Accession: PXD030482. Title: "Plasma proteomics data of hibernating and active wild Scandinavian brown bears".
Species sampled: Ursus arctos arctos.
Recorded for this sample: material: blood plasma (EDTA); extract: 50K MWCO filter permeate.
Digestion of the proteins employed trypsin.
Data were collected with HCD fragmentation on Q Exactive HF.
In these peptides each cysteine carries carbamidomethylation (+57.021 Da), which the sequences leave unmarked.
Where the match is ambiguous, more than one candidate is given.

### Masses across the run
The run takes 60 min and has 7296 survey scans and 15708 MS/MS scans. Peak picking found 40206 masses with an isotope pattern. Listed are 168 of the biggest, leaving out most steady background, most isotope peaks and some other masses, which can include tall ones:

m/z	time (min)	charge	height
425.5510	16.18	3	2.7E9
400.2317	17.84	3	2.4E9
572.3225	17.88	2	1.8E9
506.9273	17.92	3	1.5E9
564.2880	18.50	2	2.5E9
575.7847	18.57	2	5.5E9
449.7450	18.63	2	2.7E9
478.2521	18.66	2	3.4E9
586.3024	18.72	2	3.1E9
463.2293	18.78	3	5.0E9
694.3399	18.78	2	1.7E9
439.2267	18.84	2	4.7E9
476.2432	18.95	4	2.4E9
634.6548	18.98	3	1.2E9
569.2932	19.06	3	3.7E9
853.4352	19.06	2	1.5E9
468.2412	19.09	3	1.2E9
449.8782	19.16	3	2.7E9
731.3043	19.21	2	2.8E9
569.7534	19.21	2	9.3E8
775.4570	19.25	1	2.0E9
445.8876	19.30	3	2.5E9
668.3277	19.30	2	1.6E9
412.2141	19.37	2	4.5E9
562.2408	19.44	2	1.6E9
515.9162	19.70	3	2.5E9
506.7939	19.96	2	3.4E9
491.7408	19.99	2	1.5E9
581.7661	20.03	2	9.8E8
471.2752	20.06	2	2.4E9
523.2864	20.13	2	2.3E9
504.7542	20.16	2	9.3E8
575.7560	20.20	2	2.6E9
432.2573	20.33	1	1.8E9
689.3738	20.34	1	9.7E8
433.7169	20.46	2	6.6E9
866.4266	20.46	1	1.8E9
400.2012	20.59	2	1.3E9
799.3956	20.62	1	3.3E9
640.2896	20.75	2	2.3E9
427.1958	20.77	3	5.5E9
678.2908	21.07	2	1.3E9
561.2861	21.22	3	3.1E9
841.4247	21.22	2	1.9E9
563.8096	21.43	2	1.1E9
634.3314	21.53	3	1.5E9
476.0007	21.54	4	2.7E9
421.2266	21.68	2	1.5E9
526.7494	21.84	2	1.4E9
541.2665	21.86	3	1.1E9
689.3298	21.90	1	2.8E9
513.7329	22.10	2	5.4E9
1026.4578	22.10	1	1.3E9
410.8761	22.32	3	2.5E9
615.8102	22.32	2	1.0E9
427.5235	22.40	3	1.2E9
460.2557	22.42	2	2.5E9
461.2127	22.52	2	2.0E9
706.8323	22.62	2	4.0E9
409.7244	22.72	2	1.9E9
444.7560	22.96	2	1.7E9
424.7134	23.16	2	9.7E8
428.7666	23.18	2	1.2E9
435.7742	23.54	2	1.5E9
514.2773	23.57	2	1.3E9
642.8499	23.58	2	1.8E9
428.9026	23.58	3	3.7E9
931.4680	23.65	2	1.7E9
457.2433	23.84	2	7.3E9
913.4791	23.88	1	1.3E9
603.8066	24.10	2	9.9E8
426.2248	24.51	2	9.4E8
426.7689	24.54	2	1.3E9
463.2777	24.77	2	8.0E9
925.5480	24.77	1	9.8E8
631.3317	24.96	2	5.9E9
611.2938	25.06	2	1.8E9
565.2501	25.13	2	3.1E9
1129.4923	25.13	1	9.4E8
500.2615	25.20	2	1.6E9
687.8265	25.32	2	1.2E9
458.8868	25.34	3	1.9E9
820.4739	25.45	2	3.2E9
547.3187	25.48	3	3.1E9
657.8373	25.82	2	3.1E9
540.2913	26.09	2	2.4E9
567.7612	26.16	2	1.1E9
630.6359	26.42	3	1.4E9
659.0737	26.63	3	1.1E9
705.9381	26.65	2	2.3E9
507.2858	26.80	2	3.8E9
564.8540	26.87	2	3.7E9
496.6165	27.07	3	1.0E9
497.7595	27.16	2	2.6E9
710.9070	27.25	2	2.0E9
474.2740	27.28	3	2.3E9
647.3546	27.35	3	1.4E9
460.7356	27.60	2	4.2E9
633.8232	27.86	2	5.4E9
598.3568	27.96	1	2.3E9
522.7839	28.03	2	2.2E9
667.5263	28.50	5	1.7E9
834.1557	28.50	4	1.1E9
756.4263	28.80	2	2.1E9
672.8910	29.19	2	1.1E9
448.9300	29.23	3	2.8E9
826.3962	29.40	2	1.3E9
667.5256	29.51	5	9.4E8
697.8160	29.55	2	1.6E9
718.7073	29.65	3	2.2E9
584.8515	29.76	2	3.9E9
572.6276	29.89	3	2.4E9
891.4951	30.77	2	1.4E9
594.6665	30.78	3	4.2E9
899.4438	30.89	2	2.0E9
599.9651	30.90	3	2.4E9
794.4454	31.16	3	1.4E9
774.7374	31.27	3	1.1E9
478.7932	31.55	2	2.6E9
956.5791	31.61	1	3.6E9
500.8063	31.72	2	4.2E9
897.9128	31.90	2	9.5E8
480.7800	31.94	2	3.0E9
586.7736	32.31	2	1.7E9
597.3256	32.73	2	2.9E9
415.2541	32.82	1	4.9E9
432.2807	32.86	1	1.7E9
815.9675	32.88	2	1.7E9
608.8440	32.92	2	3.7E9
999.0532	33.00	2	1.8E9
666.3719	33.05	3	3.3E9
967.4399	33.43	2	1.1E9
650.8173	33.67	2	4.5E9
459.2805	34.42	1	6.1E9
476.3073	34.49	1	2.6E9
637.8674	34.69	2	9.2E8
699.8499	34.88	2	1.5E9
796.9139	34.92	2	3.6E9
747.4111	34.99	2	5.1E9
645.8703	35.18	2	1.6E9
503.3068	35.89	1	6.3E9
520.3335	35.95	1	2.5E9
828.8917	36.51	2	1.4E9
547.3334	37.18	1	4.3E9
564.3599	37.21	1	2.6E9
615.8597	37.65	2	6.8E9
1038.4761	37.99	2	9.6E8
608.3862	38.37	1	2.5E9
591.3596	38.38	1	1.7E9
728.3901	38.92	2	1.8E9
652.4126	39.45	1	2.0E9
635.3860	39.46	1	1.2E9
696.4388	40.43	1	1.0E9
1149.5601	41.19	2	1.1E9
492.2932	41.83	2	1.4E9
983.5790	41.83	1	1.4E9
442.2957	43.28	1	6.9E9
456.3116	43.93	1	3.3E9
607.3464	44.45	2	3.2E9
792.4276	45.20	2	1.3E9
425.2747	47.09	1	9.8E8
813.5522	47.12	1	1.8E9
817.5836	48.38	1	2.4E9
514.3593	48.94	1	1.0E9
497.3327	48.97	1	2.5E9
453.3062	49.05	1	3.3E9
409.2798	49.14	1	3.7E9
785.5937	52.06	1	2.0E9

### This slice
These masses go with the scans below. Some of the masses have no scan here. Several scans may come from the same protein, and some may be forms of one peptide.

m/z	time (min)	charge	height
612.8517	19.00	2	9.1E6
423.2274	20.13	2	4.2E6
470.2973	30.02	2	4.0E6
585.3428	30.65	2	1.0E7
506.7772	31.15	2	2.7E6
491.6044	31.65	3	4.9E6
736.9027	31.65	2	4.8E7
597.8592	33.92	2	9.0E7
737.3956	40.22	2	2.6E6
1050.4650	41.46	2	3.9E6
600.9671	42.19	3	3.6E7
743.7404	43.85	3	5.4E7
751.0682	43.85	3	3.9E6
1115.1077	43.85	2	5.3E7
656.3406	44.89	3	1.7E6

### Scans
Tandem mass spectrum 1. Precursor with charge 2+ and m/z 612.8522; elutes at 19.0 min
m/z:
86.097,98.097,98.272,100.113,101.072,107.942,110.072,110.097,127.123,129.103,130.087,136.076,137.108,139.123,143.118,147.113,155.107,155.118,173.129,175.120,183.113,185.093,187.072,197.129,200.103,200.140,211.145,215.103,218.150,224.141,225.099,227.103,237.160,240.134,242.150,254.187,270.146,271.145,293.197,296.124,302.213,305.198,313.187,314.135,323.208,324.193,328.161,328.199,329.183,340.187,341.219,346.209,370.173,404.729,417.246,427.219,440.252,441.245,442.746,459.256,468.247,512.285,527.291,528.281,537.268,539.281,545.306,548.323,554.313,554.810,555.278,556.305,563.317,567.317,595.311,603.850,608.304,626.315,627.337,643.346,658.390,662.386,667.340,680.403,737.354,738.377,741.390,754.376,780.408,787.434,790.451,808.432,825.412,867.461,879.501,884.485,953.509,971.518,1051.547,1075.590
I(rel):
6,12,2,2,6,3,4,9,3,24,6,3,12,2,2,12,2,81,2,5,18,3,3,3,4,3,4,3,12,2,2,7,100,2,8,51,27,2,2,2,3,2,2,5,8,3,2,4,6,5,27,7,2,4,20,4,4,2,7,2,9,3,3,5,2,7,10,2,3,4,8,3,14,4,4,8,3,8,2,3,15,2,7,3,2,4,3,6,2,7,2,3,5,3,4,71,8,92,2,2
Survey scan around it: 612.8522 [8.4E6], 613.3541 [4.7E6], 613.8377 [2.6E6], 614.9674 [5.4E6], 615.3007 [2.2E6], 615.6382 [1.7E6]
Marked peaks: 147.113 -> y1 +K, 218.150 -> y2 +A, 346.209 -> y3 +Q, 417.246 -> y4 +A, 545.306 -> y5 +Q, 658.390 -> y6 +L, 787.434 -> y7 +E, 884.485 -> y8 +P, 442.746 -> y8^2, 971.518 -> y9 +S, 254.187 -> b2 +[Delta:H(2)C(2)]-VK, 341.219 -> b3 +S, 567.317 -> b5 +PE, 680.403 -> b6 +L, 404.729 -> b7^2 +Q, 879.501 -> b8 +A, 440.252 -> b8^2, 129.103 -> y1-H2O, 130.087 -> y1-NH3, 200.140 -> y2-H2O, 328.199 -> y3-H2O, 329.183 -> y3-NH3, 528.281 -> y5-NH3, 867.461 -> y8-NH3, 953.509 -> y9-H2O, 237.160 -> b2-NH3, 323.208 -> b3-H2O, 324.193 -> b3-NH3, 662.386 -> b6-H2O, 790.451 -> b7-H2O, 98.097 -> a1, 603.850 -> p-H2O^2, 185.093 -> internal SP, 200.103 -> internal QA, 227.103 -> internal PE, 242.150 -> internal LQ, 296.124 -> internal SPE-H2O, 313.187 -> internal KSP, 314.135 -> internal SPE, 328.161 -> internal QAQ, 340.187 -> internal PEL, 427.219 -> internal SPEL, 441.245 -> internal LQAQ, 468.247 -> internal PELQ, 539.281 -> internal PELQA, 667.340 -> internal PELQAQ, 86.097 -> Imm-L/I, 101.072 -> Imm-Q
Best hit: [Delta:H(2)C(2)]-VKSPELQAQAK
Confidence: moderate, 70%
Competing matches: nothing close
From: Apolipoprotein A-II (APOA2, A0A384CVS6, Ursus maritimus), if the peptide is right

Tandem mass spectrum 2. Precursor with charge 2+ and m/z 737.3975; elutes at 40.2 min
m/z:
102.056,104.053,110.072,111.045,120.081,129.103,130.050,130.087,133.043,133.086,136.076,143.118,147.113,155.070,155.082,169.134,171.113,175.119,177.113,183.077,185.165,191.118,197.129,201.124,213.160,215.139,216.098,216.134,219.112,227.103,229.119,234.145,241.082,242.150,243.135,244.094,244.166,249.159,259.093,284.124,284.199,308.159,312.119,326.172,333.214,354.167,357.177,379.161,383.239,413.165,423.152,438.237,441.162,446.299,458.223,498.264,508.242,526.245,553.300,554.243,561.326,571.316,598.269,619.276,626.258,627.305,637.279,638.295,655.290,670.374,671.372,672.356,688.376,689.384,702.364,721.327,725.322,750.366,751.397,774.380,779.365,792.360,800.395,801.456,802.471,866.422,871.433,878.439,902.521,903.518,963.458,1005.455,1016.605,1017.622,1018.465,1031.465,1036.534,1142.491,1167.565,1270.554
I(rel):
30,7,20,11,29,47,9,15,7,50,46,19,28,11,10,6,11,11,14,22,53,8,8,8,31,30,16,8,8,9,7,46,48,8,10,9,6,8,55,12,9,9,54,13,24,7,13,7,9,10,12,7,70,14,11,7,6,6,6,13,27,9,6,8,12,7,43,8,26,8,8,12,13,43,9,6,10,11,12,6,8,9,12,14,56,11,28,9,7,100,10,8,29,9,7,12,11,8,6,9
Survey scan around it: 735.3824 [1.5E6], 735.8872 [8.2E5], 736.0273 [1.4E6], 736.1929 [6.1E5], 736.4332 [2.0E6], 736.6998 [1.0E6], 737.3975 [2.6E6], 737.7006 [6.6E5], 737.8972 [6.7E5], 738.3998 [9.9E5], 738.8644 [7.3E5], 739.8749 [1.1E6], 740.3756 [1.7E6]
Marked peaks: 147.113 -> y1 +K, 234.145 -> y2 +S, 333.214 -> y3 +V, 446.299 -> y4 +L, 561.326 -> y5 +N[Deamidated], 689.384 -> y6 +Q, 802.471 -> y7 +L, 903.518 -> y8 +T, 1016.605 -> y9 +L, 129.103 -> y1-H2O, 130.087 -> y1-NH3, 216.134 -> y2-H2O, 671.372 -> y6-H2O, 672.356 -> y6-NH3, 183.077 -> b2-NH3, 312.119 -> b3-NH3, 441.162 -> b4-NH3, 554.243 -> b5-NH3, 655.290 -> b6-NH3, 357.177 -> internal LQN[Deamidated], 458.223 -> internal TLQN[Deamidated], 102.056 -> Imm-E
Best hit: QAEELTLQN[Deamidated]LVSK
Confidence: very high, 99%
Competing matches: nothing close
From: Apolipoprotein A-II (APOA2, A0A384CVS6, Ursus maritimus)

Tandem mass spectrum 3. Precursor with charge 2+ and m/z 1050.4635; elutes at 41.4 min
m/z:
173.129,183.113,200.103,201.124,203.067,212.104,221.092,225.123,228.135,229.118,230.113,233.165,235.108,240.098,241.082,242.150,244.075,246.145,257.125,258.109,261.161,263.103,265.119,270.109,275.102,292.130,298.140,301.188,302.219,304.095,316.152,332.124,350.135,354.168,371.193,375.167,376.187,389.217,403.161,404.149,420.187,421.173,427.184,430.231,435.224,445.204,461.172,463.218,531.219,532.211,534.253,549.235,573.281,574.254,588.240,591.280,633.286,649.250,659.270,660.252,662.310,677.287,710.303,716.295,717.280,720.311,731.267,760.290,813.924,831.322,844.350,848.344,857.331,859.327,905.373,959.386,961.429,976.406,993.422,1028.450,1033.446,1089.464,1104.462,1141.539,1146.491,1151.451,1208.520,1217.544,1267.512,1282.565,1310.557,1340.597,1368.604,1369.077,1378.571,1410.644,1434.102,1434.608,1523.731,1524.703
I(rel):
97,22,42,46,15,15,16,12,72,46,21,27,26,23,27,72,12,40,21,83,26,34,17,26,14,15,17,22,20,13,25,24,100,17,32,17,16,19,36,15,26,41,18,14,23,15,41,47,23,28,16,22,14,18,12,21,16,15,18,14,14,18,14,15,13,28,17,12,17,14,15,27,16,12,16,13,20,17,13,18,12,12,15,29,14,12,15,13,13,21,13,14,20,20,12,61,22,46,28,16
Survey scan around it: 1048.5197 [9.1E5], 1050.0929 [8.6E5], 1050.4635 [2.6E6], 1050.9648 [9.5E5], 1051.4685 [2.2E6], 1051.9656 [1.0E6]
Marked peaks: no ion series assigned
Best hit: unknown

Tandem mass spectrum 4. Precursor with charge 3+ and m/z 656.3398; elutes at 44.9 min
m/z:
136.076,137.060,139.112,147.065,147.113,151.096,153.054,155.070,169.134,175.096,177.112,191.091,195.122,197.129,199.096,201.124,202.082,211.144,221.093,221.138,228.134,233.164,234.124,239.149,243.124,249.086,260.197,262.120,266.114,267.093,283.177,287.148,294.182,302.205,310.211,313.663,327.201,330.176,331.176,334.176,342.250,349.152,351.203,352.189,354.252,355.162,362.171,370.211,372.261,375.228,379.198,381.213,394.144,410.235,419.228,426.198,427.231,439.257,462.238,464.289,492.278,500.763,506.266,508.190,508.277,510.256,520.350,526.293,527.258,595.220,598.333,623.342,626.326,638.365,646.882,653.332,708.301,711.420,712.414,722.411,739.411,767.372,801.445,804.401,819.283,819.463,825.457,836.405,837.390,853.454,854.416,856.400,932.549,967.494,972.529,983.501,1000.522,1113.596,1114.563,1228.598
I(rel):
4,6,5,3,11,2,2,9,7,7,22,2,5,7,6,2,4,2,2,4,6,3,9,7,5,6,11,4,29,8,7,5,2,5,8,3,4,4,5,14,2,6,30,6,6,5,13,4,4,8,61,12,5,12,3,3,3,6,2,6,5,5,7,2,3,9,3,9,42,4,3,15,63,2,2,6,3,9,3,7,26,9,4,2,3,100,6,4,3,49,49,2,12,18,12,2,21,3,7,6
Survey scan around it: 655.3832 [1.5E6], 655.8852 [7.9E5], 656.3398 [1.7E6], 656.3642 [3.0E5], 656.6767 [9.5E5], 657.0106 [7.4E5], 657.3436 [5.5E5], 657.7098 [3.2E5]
Marked peaks: 147.113 -> y1 +K, 260.197 -> y2 +L, 375.228 -> y3 +D, 506.266 -> y4 +M, 653.332 -> y5 +F, 767.372 -> y6 +N, 854.416 -> y7 +S, 967.494 -> y8 +L, 1114.563 -> y9 +F, 1228.598 -> y10 +N, 527.258 -> b5, 626.326 -> b6 +V, 313.663 -> b6^2, 739.411 -> b7 +I, 370.211 -> b7^2, 853.454 -> b8 +N, 427.231 -> b8^2, 1000.522 -> b9 +F, 500.763 -> b9^2, 1113.596 -> b10 +L, 836.405 -> y7-H2O, 837.390 -> y7-NH3, 983.501 -> b9-NH3, 598.333 -> a6, 711.420 -> a7, 825.457 -> a8, 972.529 -> a9, 327.201 -> internal VIN, 349.152 -> internal SNF, 394.144 -> internal FMD, 462.238 -> internal NFLS, 508.190 -> internal NFMD
Best hit: [Delta:H(2)C(2)]-RAGTDVINFLSNFMDLK
Confidence: moderate, 70%
Competing matches: nothing close
From: Apolipoprotein A-II (APOA2, A0A384CVS6, Ursus maritimus), if the peptide is right

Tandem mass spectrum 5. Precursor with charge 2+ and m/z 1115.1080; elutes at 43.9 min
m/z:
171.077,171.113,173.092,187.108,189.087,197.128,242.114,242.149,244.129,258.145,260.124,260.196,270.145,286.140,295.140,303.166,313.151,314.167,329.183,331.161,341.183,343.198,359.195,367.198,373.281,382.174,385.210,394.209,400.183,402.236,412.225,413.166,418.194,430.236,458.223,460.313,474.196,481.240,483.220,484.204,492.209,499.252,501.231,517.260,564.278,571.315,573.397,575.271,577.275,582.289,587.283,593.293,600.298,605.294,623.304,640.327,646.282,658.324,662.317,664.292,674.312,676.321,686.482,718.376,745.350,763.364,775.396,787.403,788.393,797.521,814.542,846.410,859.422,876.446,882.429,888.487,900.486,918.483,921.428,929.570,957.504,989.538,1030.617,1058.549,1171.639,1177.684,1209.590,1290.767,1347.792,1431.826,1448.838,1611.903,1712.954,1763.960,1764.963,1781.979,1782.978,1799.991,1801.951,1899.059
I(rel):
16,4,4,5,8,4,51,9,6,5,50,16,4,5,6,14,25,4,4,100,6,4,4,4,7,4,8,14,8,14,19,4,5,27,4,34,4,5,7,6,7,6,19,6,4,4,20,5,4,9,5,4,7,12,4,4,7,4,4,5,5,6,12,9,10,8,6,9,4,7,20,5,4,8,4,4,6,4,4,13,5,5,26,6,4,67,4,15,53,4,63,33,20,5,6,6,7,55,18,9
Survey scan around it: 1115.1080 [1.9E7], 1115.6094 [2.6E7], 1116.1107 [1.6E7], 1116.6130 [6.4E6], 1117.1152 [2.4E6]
Marked peaks: 260.196 -> y2 +LK, 373.281 -> y3 +I, 460.313 -> y4 +S, 573.397 -> y5 +L, 686.482 -> y6 +L, 814.542 -> y7 +Q, 929.570 -> y8 +D, 1030.617 -> y9 +T, 1177.684 -> y10 +F, 1290.767 -> y11 +I, 1347.792 -> y12 +G, 1448.838 -> y13 +T, 1611.903 -> y14 +Y, 1712.954 -> y15 +T, 1799.991 -> y16 +S, 1899.059 -> y17 +V, 189.087 -> b2 +ST, 260.124 -> b3 +A, 331.161 -> b4 +A, 517.260 -> b6 +VS, 882.429 -> b9 +TYT, 797.521 -> y7-NH3, 1781.979 -> y16-H2O, 171.077 -> b2-H2O, 242.114 -> b3-H2O, 313.151 -> b4-H2O, 499.252 -> b6-H2O, 600.298 -> b7-H2O, 763.364 -> b8-H2O, 921.428 -> b10-H2O, 303.166 -> a4, 171.113 -> internal AV, 173.092 -> internal TA, 187.108 -> internal VS, 242.149 -> internal QL, 244.129 -> internal TAA, 258.145 -> internal AVS, 329.183 -> internal AAVS, 343.198 -> internal TAAV, 359.195 -> internal AVST, 458.223 -> internal TDQL, 492.209 -> internal FTDQ, 1782.978 -> y16-H2O 13C
Best hit: STAAVSTYTGIFTDQLLSILK
Confidence: very high, 99%
Competing matches: nothing close
From: Apolipoprotein C-II (APOC2, A0A452QJS6, Ursus americanus)

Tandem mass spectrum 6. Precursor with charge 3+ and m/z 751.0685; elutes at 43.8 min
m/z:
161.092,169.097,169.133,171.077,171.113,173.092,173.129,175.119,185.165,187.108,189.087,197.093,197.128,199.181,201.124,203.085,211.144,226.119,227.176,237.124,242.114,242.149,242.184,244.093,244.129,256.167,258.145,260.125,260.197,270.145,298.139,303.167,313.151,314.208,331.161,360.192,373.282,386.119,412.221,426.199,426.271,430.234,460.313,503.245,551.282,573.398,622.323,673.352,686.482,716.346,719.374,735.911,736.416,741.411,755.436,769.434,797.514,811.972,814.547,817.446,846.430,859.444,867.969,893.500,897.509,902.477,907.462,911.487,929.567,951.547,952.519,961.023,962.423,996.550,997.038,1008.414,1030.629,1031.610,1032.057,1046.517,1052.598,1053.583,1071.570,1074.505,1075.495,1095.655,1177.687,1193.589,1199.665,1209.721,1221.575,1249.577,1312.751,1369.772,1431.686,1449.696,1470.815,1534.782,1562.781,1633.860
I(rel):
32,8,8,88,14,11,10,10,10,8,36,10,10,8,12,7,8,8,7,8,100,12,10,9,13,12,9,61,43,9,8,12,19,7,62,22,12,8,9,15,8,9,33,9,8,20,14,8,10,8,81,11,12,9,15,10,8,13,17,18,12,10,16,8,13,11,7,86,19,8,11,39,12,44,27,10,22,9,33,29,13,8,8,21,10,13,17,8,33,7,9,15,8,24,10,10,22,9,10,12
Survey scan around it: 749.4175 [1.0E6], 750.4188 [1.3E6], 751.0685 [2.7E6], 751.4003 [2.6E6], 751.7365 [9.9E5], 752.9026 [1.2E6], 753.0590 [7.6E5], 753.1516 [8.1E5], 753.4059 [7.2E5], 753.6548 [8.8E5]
Marked peaks: no ion series assigned
Best hit: no peptide assigned

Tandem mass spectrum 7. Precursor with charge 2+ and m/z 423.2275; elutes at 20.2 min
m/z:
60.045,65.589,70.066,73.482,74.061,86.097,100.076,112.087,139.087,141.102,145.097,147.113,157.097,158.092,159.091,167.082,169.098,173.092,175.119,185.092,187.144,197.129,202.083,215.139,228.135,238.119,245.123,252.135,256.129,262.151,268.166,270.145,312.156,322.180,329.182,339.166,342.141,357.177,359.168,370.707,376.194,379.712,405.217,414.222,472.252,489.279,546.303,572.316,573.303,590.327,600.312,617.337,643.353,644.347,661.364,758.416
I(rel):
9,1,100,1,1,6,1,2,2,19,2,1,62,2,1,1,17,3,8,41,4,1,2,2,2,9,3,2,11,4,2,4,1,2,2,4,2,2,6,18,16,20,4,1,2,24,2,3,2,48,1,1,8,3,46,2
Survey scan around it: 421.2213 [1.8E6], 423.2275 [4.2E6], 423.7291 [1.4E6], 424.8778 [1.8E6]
Marked peaks: 175.119 -> y1 +R, 489.279 -> y4 +NTV, 590.327 -> y5 +T, 661.364 -> y6 +A, 758.416 -> y7 +P, 379.712 -> y7^2, 185.092 -> b2 +SP, 256.129 -> b3 +A, 357.177 -> b4 +T, 158.092 -> y1-NH3, 472.252 -> y4-NH3, 572.316 -> y5-H2O, 573.303 -> y5-NH3, 643.353 -> y6-H2O, 322.180 -> y6-H2O^2, 370.707 -> y7-H2O^2, 167.082 -> b2-H2O, 238.119 -> b3-H2O, 339.166 -> b4-H2O, 60.045 -> a1, 157.097 -> a2, 228.135 -> a3, 329.182 -> a4, 414.222 -> p-H2O^2, 141.102 -> internal PA-CO, 145.097 -> internal AT-CO, 169.098 -> internal PA, 173.092 -> internal AT, 252.135 -> internal PAT-H2O, 270.145 -> internal PAT, 70.066 -> Imm-P, 74.061 -> Imm-T, 112.087 -> Imm-R-NH3
Best hit: SPATNTVR
Confidence: very high, 99%
Competing matches: nothing close
From: Cartilage intermediate layer protein 1 (CILP, A0A452RQP7, Ursus americanus)

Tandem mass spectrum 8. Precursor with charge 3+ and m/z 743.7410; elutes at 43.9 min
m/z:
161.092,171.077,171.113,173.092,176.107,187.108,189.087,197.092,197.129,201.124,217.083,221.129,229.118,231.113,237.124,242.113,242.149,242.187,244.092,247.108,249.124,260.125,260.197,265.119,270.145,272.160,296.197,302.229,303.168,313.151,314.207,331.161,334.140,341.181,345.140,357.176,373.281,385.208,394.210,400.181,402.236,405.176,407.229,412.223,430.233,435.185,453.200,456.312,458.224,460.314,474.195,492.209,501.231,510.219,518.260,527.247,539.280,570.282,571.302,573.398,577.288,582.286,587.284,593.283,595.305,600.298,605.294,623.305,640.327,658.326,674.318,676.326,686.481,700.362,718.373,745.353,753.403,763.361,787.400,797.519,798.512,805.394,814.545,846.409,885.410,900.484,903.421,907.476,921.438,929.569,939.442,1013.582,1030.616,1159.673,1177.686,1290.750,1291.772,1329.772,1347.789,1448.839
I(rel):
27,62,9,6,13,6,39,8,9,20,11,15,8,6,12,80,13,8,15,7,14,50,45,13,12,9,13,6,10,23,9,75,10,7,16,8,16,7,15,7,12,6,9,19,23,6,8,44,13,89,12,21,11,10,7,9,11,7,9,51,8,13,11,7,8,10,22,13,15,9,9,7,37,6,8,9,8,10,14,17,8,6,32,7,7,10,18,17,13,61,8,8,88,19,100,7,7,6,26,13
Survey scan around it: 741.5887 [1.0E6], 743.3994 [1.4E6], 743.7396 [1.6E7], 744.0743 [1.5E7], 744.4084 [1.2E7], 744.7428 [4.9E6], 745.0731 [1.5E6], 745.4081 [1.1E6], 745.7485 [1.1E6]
The same neutral mass as scan 5, at another charge and at about the same time. Shared peaks include that scan's y5, y6, y7, y8, y9, y10, y12 and y13.
Marked peaks: 260.197 -> y2 +LK, 373.281 -> y3 +I, 460.314 -> y4 +S, 573.398 -> y5 +L, 686.481 -> y6 +L, 814.545 -> y7 +Q, 929.569 -> y8 +D, 1030.616 -> y9 +T, 1177.686 -> y10 +F, 1347.789 -> y12 +GI, 1448.839 -> y13 +T, 189.087 -> b2 +ST, 260.125 -> b3 +A, 331.161 -> b4 +A, 430.233 -> b5 +V, 939.442 -> b10, 242.187 -> y2-H2O, 797.519 -> y7-NH3, 1013.582 -> y9-NH3, 1159.673 -> y10-H2O, 1329.772 -> y12-H2O, 171.077 -> b2-H2O, 242.113 -> b3-H2O, 313.151 -> b4-H2O, 412.223 -> b5-H2O, 600.298 -> b7-H2O, 763.361 -> b8-H2O, 921.438 -> b10-H2O, 161.092 -> a2, 303.168 -> a4, 402.236 -> a5, 171.113 -> internal AV, 173.092 -> internal TA, 187.108 -> internal VS, 201.124 -> internal LS, 217.083 -> internal TD, 221.129 -> internal FT-CO, 231.113 -> internal FT-H2O, 237.124 -> internal TY-CO, 242.149 -> internal QL, 244.092 -> internal DQ, 247.108 -> internal TY-H2O, 249.124 -> internal FT, 265.119 -> internal TY, 272.160 -> internal TGI, 296.197 -> internal LLS-H2O, 314.207 -> internal LLS, 345.140 -> internal TDQ, 357.176 -> internal DQL, 453.200 -> internal STYT, 458.224 -> internal TDQL, 492.209 -> internal FTDQ
Best hit: STAAVSTYTGIFTDQLLSILK
Confidence: very high, 99%
Competing matches: nothing close
From: Apolipoprotein C-II (APOC2, A0A452QJS6, Ursus americanus)

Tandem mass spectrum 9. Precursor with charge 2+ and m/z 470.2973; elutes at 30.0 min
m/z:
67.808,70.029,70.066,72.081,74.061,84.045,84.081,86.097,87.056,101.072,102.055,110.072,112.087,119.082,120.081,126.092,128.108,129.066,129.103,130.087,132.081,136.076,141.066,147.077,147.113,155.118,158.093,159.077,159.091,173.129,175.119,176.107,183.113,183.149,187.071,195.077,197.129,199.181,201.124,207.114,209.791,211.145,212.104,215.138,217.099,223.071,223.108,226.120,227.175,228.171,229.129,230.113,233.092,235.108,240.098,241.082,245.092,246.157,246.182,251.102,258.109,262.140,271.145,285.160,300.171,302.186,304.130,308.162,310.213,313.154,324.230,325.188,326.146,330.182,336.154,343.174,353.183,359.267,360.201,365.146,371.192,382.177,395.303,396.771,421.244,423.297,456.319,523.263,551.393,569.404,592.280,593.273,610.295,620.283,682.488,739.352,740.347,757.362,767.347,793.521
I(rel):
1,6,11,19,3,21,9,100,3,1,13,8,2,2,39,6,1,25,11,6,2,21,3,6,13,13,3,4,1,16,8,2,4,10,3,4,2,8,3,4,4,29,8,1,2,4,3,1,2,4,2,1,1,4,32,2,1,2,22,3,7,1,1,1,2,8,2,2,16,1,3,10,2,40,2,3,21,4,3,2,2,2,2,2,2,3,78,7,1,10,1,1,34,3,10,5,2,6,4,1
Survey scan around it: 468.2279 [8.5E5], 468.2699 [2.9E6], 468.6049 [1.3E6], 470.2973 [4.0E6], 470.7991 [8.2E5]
Marked peaks: 147.113 -> y1 +K, 246.182 -> y2 +V, 359.267 -> y3 +L, 456.319 -> y4 +P, 569.404 -> y5 +I, 682.488 -> y6 +L, 258.109 -> b2 +EQ, 371.192 -> b3 +L, 129.103 -> y1-H2O, 130.087 -> y1-NH3, 228.171 -> y2-H2O, 793.521 -> y7-NH3, 240.098 -> b2-H2O, 241.082 -> b2-NH3, 353.183 -> b3-H2O, 102.055 -> a1, 230.113 -> a2, 183.149 -> internal IP-CO, 199.181 -> internal LI-CO, 211.145 -> internal IP, 227.175 -> internal LI, 310.213 -> internal PLV, 324.230 -> internal LIP, 423.297 -> internal IPLV, 70.066 -> Imm-P, 72.081 -> Imm-V, 84.045 -> Imm-E-H2O, 84.081 -> Imm-K-NH3, 86.097 -> Imm-L/I, 101.072 -> Imm-Q
Best hit: EQLIPLVK
Confidence: very high, 99%
Competing matches: nothing close
From: Apolipoprotein A-II (APOA2, A0A384CVS6, Ursus maritimus)

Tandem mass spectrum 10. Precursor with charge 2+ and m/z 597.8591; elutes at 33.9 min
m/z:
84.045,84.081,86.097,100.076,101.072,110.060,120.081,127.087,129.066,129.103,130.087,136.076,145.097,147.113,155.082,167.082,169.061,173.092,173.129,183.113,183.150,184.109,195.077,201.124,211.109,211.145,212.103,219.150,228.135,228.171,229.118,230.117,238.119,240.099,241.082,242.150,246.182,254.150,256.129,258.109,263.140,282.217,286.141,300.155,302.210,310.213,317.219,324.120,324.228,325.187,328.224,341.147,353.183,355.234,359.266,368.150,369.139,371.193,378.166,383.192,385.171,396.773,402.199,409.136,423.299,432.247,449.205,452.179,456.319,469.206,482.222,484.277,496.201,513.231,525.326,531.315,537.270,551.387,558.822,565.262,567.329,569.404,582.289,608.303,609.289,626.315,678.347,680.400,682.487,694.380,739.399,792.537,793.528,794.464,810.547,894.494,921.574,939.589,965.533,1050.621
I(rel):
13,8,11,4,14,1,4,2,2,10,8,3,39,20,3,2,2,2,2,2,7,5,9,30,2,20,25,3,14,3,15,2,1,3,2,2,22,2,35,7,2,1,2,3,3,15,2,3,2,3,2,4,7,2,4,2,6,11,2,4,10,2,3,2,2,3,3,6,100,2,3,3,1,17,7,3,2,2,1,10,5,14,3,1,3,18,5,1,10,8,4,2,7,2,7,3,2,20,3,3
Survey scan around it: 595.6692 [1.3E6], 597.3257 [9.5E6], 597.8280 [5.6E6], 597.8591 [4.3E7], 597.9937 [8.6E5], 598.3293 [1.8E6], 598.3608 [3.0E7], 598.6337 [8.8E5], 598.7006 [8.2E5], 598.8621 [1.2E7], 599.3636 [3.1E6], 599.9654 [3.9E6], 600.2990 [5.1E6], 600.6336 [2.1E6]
Against scan 9, this peptide measures about 255.12 Da heavier. The peaks in common include scan 9's y1, y2, y3, y4, y5 and y6. Moved by the same mass: that scan's b2 to 513.231 (b4 here), b3 to 626.315 (b5 here).
Marked peaks: 147.113 -> y1 +K, 246.182 -> y2 +V, 359.266 -> y3 +L, 456.319 -> y4 +P, 569.404 -> y5 +I, 682.487 -> y6 +L, 810.547 -> y7 +Q, 939.589 -> y8 +E, 256.129 -> b2 +[Delta:H(2)C(2)]-TQ, 385.171 -> b3 +E, 513.231 -> b4 +Q, 626.315 -> b5 +L, 739.399 -> b6 +I, 129.103 -> y1-H2O, 130.087 -> y1-NH3, 228.171 -> y2-H2O, 921.574 -> y8-H2O, 1050.621 -> y9-NH3, 525.326 -> y9-H2O^2, 238.119 -> b2-H2O, 368.150 -> b3-NH3, 496.201 -> b4-NH3, 608.303 -> b5-H2O, 609.289 -> b5-NH3, 100.076 -> a1, 228.135 -> a2, 183.150 -> internal IP-CO, 211.145 -> internal IP, 240.099 -> internal QE-H2O, 242.150 -> internal QL, 258.109 -> internal QE, 310.213 -> internal PLV, 324.228 -> internal LIP, 353.183 -> internal EQL-H2O, 355.234 -> internal QLI, 371.193 -> internal EQL, 423.299 -> internal IPLV, 484.277 -> internal EQLI, 84.045 -> Imm-E-H2O, 84.081 -> Imm-K-NH3, 86.097 -> Imm-L/I, 101.072 -> Imm-Q
Best hit: [Delta:H(2)C(2)]-TQEQLIPLVK
Confidence: high, 85%
Competing matches: nothing close
From: Apolipoprotein A-II (APOA2, A0A384CVS6, Ursus maritimus)

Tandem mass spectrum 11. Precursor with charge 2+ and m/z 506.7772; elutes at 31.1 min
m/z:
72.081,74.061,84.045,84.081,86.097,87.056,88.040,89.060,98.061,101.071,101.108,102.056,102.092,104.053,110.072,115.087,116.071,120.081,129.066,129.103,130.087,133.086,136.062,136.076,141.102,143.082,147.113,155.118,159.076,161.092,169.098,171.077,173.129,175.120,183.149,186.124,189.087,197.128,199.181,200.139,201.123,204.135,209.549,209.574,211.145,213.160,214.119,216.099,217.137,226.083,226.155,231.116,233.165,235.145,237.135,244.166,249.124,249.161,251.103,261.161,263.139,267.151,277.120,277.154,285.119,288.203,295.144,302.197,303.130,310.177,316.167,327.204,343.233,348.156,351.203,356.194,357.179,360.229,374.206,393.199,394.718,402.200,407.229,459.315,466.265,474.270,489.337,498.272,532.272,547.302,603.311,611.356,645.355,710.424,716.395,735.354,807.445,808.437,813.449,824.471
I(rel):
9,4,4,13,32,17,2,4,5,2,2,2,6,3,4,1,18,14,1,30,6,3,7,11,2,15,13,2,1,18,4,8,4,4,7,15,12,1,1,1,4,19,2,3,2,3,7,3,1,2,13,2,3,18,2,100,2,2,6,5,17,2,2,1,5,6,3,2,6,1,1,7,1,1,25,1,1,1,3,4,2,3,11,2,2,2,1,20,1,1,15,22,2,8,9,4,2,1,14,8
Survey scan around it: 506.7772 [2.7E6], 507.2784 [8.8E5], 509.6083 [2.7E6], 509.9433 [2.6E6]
Marked peaks: 147.113 -> y1 +K, 204.135 -> y2 +G, 351.203 -> y3 +F, 498.272 -> y4 +F, 611.356 -> y5 +L, 710.424 -> y6 +V, 824.471 -> y7 +N, 189.087 -> b2 +ST, 303.130 -> b3 +N, 402.200 -> b4 +V, 129.103 -> y1-H2O, 130.087 -> y1-NH3, 186.124 -> y2-H2O, 807.445 -> y7-NH3, 171.077 -> b2-H2O, 285.119 -> b3-H2O, 161.092 -> a2, 374.206 -> a4, 327.204 -> internal NVL, 360.229 -> internal VLF, 474.270 -> internal NVLF, 72.081 -> Imm-V, 74.061 -> Imm-T, 84.081 -> Imm-K-NH3, 86.097 -> Imm-L/I, 87.056 -> Imm-N, 101.108 -> Imm-K, 120.081 -> Imm-F
Best hit: STNVLFFGK
Confidence: very high, 99%
Competing matches: nothing close
From: Serpin family A member 5 (SERPINA5, A0A452RLN7, Ursus americanus)

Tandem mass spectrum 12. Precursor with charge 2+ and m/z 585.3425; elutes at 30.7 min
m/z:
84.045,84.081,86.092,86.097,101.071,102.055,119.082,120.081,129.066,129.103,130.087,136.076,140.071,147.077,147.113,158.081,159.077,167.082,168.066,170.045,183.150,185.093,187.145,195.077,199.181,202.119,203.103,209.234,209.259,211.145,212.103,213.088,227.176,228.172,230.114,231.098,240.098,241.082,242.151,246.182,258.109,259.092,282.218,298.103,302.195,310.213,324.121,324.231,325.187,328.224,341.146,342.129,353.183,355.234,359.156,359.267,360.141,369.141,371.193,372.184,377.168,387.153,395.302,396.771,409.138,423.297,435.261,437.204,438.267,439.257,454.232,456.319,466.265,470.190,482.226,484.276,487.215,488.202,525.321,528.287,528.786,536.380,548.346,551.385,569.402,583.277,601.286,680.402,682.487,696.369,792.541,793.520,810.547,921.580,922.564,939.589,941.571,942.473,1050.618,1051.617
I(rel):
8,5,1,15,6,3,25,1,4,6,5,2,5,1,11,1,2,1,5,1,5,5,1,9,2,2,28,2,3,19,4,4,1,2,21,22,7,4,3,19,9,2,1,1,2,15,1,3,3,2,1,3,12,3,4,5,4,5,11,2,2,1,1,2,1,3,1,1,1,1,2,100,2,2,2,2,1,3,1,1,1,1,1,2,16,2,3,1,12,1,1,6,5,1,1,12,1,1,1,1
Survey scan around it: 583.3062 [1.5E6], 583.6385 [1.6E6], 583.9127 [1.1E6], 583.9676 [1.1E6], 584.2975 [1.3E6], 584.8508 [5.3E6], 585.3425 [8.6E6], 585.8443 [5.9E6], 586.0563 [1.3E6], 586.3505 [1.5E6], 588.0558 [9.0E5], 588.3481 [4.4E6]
Relative to scan 10, this peptide measures about 25.03 Da lighter. Shared peaks include that scan's y1, y2, y3, y4, y5, y6, y7 and y8. Moved by the same mass: that scan's b2 to 231.098, b3 to 360.141, b4 to 488.202, b5 to 601.286.
Marked peaks: 147.113 -> y1 +K, 246.182 -> y2 +V, 359.267 -> y3 +L, 456.319 -> y4 +P, 569.402 -> y5 +I, 682.487 -> y6 +L, 810.547 -> y7 +Q, 939.589 -> y8 +E, 231.098 -> b2 +TQ[Deamidated], 360.141 -> b3 +E, 488.202 -> b4 +Q, 601.286 -> b5 +L, 129.103 -> y1-H2O, 130.087 -> y1-NH3, 228.172 -> y2-H2O, 793.520 -> y7-NH3, 921.580 -> y8-H2O, 922.564 -> y8-NH3, 1050.618 -> y9-H2O, 213.088 -> b2-H2O, 342.129 -> b3-H2O, 470.190 -> b4-H2O, 583.277 -> b5-H2O, 203.103 -> a2, 183.150 -> internal IP-CO, 199.181 -> internal LI-CO, 211.145 -> internal IP, 227.176 -> internal LI, 230.114 -> internal EQ-CO, 240.098 -> internal EQ-H2O, 241.082 -> internal Q[Deamidated]E-H2O, 242.151 -> internal QL, 258.109 -> internal EQ, 259.092 -> internal Q[Deamidated]E, 310.213 -> internal PLV, 324.231 -> internal LIP, 353.183 -> internal EQL-H2O, 355.234 -> internal QLI, 369.141 -> internal Q[Deamidated]EQ-H2O, 371.193 -> internal EQL, 387.153 -> internal Q[Deamidated]EQ, 423.297 -> internal IPLV, 484.276 -> internal EQLI, 84.045 -> Imm-E-H2O, 84.081 -> Imm-K-NH3, 86.097 -> Imm-L/I, 101.071 -> Imm-Q, 102.055 -> Imm-E, 1051.617 -> y9-H2O 13C
Best hit: TQ[Deamidated]EQLIPLVK
Confidence: high, 95%
Competing matches: nothing close
From: Apolipoprotein A-II (APOA2, A0A384CVS6, Ursus maritimus)

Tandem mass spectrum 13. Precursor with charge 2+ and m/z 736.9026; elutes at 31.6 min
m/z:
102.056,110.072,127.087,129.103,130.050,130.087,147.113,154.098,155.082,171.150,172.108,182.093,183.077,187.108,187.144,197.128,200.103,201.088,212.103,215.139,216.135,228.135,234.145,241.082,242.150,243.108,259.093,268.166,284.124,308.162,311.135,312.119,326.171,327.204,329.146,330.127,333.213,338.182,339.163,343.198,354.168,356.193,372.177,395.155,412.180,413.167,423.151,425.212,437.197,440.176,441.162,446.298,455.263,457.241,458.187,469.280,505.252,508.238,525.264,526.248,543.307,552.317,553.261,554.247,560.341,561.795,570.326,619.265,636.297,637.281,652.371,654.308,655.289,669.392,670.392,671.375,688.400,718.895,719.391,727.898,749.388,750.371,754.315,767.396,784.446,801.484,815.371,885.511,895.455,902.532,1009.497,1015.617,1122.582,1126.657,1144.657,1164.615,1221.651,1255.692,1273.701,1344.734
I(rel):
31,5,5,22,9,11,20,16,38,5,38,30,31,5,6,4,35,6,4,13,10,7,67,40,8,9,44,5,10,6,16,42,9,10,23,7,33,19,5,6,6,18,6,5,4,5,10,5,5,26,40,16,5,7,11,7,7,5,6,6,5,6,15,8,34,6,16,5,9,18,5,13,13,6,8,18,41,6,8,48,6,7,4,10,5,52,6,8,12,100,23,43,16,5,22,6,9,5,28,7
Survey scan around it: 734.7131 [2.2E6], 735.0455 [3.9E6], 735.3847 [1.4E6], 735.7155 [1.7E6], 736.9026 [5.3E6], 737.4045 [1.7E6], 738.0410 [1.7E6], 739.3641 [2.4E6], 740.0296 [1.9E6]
Compared with scan 2, this peptide measures about 0.99 Da lighter. The peaks in common include scan 2's y1, y2, y3 and y4. Shifted by that mass: that scan's y5 to 560.341, y6 to 688.400, y7 to 801.484, y8 to 902.532, y9 to 1015.617.
Marked peaks: 147.113 -> y1 +K, 234.145 -> y2 +S, 333.213 -> y3 +V, 446.298 -> y4 +L, 560.341 -> y5 +N, 688.400 -> y6 +Q, 801.484 -> y7 +L, 902.532 -> y8 +T, 1015.617 -> y9 +L, 1144.657 -> y10 +E, 1273.701 -> y11 +E, 1344.734 -> y12 +A, 200.103 -> b2 +QA, 329.146 -> b3 +E, 458.187 -> b4 +E, 129.103 -> y1-H2O, 130.087 -> y1-NH3, 216.135 -> y2-H2O, 670.392 -> y6-H2O, 671.375 -> y6-NH3, 885.511 -> y8-NH3, 1126.657 -> y10-H2O, 1255.692 -> y11-H2O, 182.093 -> b2-H2O, 183.077 -> b2-NH3, 311.135 -> b3-H2O, 312.119 -> b3-NH3, 440.176 -> b4-H2O, 441.162 -> b4-NH3, 553.261 -> b5-H2O, 554.247 -> b5-NH3, 654.308 -> b6-H2O, 655.289 -> b6-NH3, 767.396 -> b7-H2O, 895.455 -> b8-H2O, 1009.497 -> b9-H2O, 1122.582 -> b10-H2O, 1221.651 -> b11-H2O, 172.108 -> a2, 727.898 -> p-H2O^2, 187.108 -> internal VS, 187.144 -> internal LT-CO, 197.128 -> internal LT-H2O, 201.088 -> internal AE, 215.139 -> internal LT, 228.135 -> internal NL, 241.082 -> internal EE-H2O, 242.150 -> internal LQ, 243.108 -> internal QN, 259.093 -> internal EE, 327.204 -> internal NLV, 330.127 -> internal AEE, 343.198 -> internal TLQ, 354.168 -> internal EEL-H2O, 356.193 -> internal LQN, 372.177 -> internal EEL, 455.263 -> internal QNLV, 457.241 -> internal TLQN, 469.280 -> internal LQNL, 102.056 -> Imm-E
Best hit: QAEELTLQNLVSK
Confidence: very high, 99%
Competing matches: nothing close
From: Apolipoprotein A-II (APOA2, A0A384CVS6, Ursus maritimus)

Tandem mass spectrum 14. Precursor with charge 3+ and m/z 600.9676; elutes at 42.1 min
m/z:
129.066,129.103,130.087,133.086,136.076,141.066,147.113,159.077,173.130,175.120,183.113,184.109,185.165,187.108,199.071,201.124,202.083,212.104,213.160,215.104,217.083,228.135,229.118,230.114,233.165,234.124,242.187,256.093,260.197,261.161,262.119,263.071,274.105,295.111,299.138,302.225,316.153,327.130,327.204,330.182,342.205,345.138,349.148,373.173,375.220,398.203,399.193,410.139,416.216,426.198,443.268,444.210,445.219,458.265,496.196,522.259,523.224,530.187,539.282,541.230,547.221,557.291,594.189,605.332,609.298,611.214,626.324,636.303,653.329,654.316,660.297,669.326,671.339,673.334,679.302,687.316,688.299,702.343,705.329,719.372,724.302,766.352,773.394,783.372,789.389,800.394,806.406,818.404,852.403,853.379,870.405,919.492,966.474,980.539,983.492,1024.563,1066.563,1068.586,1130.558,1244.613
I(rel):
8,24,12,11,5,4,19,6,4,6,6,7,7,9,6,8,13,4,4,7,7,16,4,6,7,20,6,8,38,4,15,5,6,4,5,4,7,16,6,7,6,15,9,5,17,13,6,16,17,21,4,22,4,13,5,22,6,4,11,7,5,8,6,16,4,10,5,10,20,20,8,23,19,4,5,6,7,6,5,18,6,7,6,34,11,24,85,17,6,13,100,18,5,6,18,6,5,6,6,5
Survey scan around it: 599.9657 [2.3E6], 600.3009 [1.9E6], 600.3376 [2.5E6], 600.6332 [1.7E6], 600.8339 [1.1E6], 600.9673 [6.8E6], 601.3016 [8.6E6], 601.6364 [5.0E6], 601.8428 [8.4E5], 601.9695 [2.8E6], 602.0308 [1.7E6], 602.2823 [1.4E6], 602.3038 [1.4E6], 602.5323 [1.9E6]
Marked peaks: 147.113 -> y1 +K, 260.197 -> y2 +L, 375.220 -> y3 +D, 522.259 -> y4 +M[Oxidation], 669.326 -> y5 +F, 783.372 -> y6 +N, 870.405 -> y7 +S, 983.492 -> y8 +L, 1130.558 -> y9 +F, 129.066 -> b2 +AG, 230.114 -> b3 +T, 345.138 -> b4 +D, 444.210 -> b5 +V, 557.291 -> b6 +I, 671.339 -> b7 +N, 818.404 -> b8 +F, 129.103 -> y1-H2O, 130.087 -> y1-NH3, 242.187 -> y2-H2O, 458.265 -> y4-CH4SO, 605.332 -> y5-CH4SO, 719.372 -> y6-CH4SO, 766.352 -> y6-NH3, 806.406 -> y7-CH4SO, 853.379 -> y7-NH3, 919.492 -> y8-CH4SO, 1066.563 -> y9-CH4SO, 212.104 -> b3-H2O, 327.130 -> b4-H2O, 426.198 -> b5-H2O, 539.282 -> b6-H2O, 653.329 -> b7-H2O, 654.316 -> b7-NH3, 800.394 -> b8-H2O, 416.216 -> a5, 141.066 -> internal GT-H2O, 159.077 -> internal GT, 173.130 -> internal LS-CO, 183.113 -> internal LS-H2O, 185.165 -> internal VI-CO, 187.108 -> internal DV-CO, 199.071 -> internal TD-H2O, 201.124 -> internal LS, 202.083 -> internal SN, 213.160 -> internal VI, 215.104 -> internal DV, 217.083 -> internal TD, 228.135 -> internal IN, 229.118 -> internal DL, 233.165 -> internal FL-CO, 234.124 -> internal NF-CO, 256.093 -> internal GTD-H2O, 261.161 -> internal FL, 262.119 -> internal NF, 263.071 -> internal M[Oxidation]D, 274.105 -> internal GTD, 295.111 -> internal FM[Oxidation], 316.153 -> internal TDV, 327.204 -> internal VIN, 373.173 -> internal GTDV, 410.139 -> internal FM[Oxidation]D, 523.224 -> internal FM[Oxidation]DL
Best hit: AGTDVINFLSNFM[Oxidation]DLK
Confidence: very high, 99%
Competing matches: nothing close
From: Apolipoprotein A-II (APOA2, A0A384CVS6, Ursus maritimus)

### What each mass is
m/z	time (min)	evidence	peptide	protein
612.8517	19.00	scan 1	[Delta:H(2)C(2)]-VKSPELQAQAK (uncertain)	APOA2, if the peptide is right
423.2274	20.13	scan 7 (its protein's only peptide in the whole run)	SPATNTVR	CILP (rests on one peptide)
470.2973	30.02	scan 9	EQLIPLVK	APOA2
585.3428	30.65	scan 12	TQ[Deamidated]EQLIPLVK	APOA2
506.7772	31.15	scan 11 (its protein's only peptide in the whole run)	STNVLFFGK	SERPINA5 (rests on one peptide)
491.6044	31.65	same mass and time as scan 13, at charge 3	QAEELTLQNLVSK	APOA2
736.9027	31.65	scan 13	QAEELTLQNLVSK	APOA2
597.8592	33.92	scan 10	[Delta:H(2)C(2)]-TQEQLIPLVK	APOA2
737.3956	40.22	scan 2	QAEELTLQN[Deamidated]LVSK	APOA2
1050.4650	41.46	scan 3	unassigned	-
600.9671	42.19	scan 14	AGTDVINFLSNFM[Oxidation]DLK	APOA2
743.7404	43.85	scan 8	STAAVSTYTGIFTDQLLSILK	APOC2
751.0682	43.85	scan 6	unassigned	-
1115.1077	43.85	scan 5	STAAVSTYTGIFTDQLLSILK	APOC2
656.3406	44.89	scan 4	[Delta:H(2)C(2)]-RAGTDVINFLSNFMDLK (uncertain)	APOA2, if the peptide is right

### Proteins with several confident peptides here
- Scans 2, 9, 10, 12, 13 and 14: 4 peptides of Apolipoprotein A-II (APOA2, A0A384CVS6, Ursus maritimus). These scans cover residues 24-36, 68-77 and 79-94 of its 111 residues. Scans 1 and 4 may belong here too.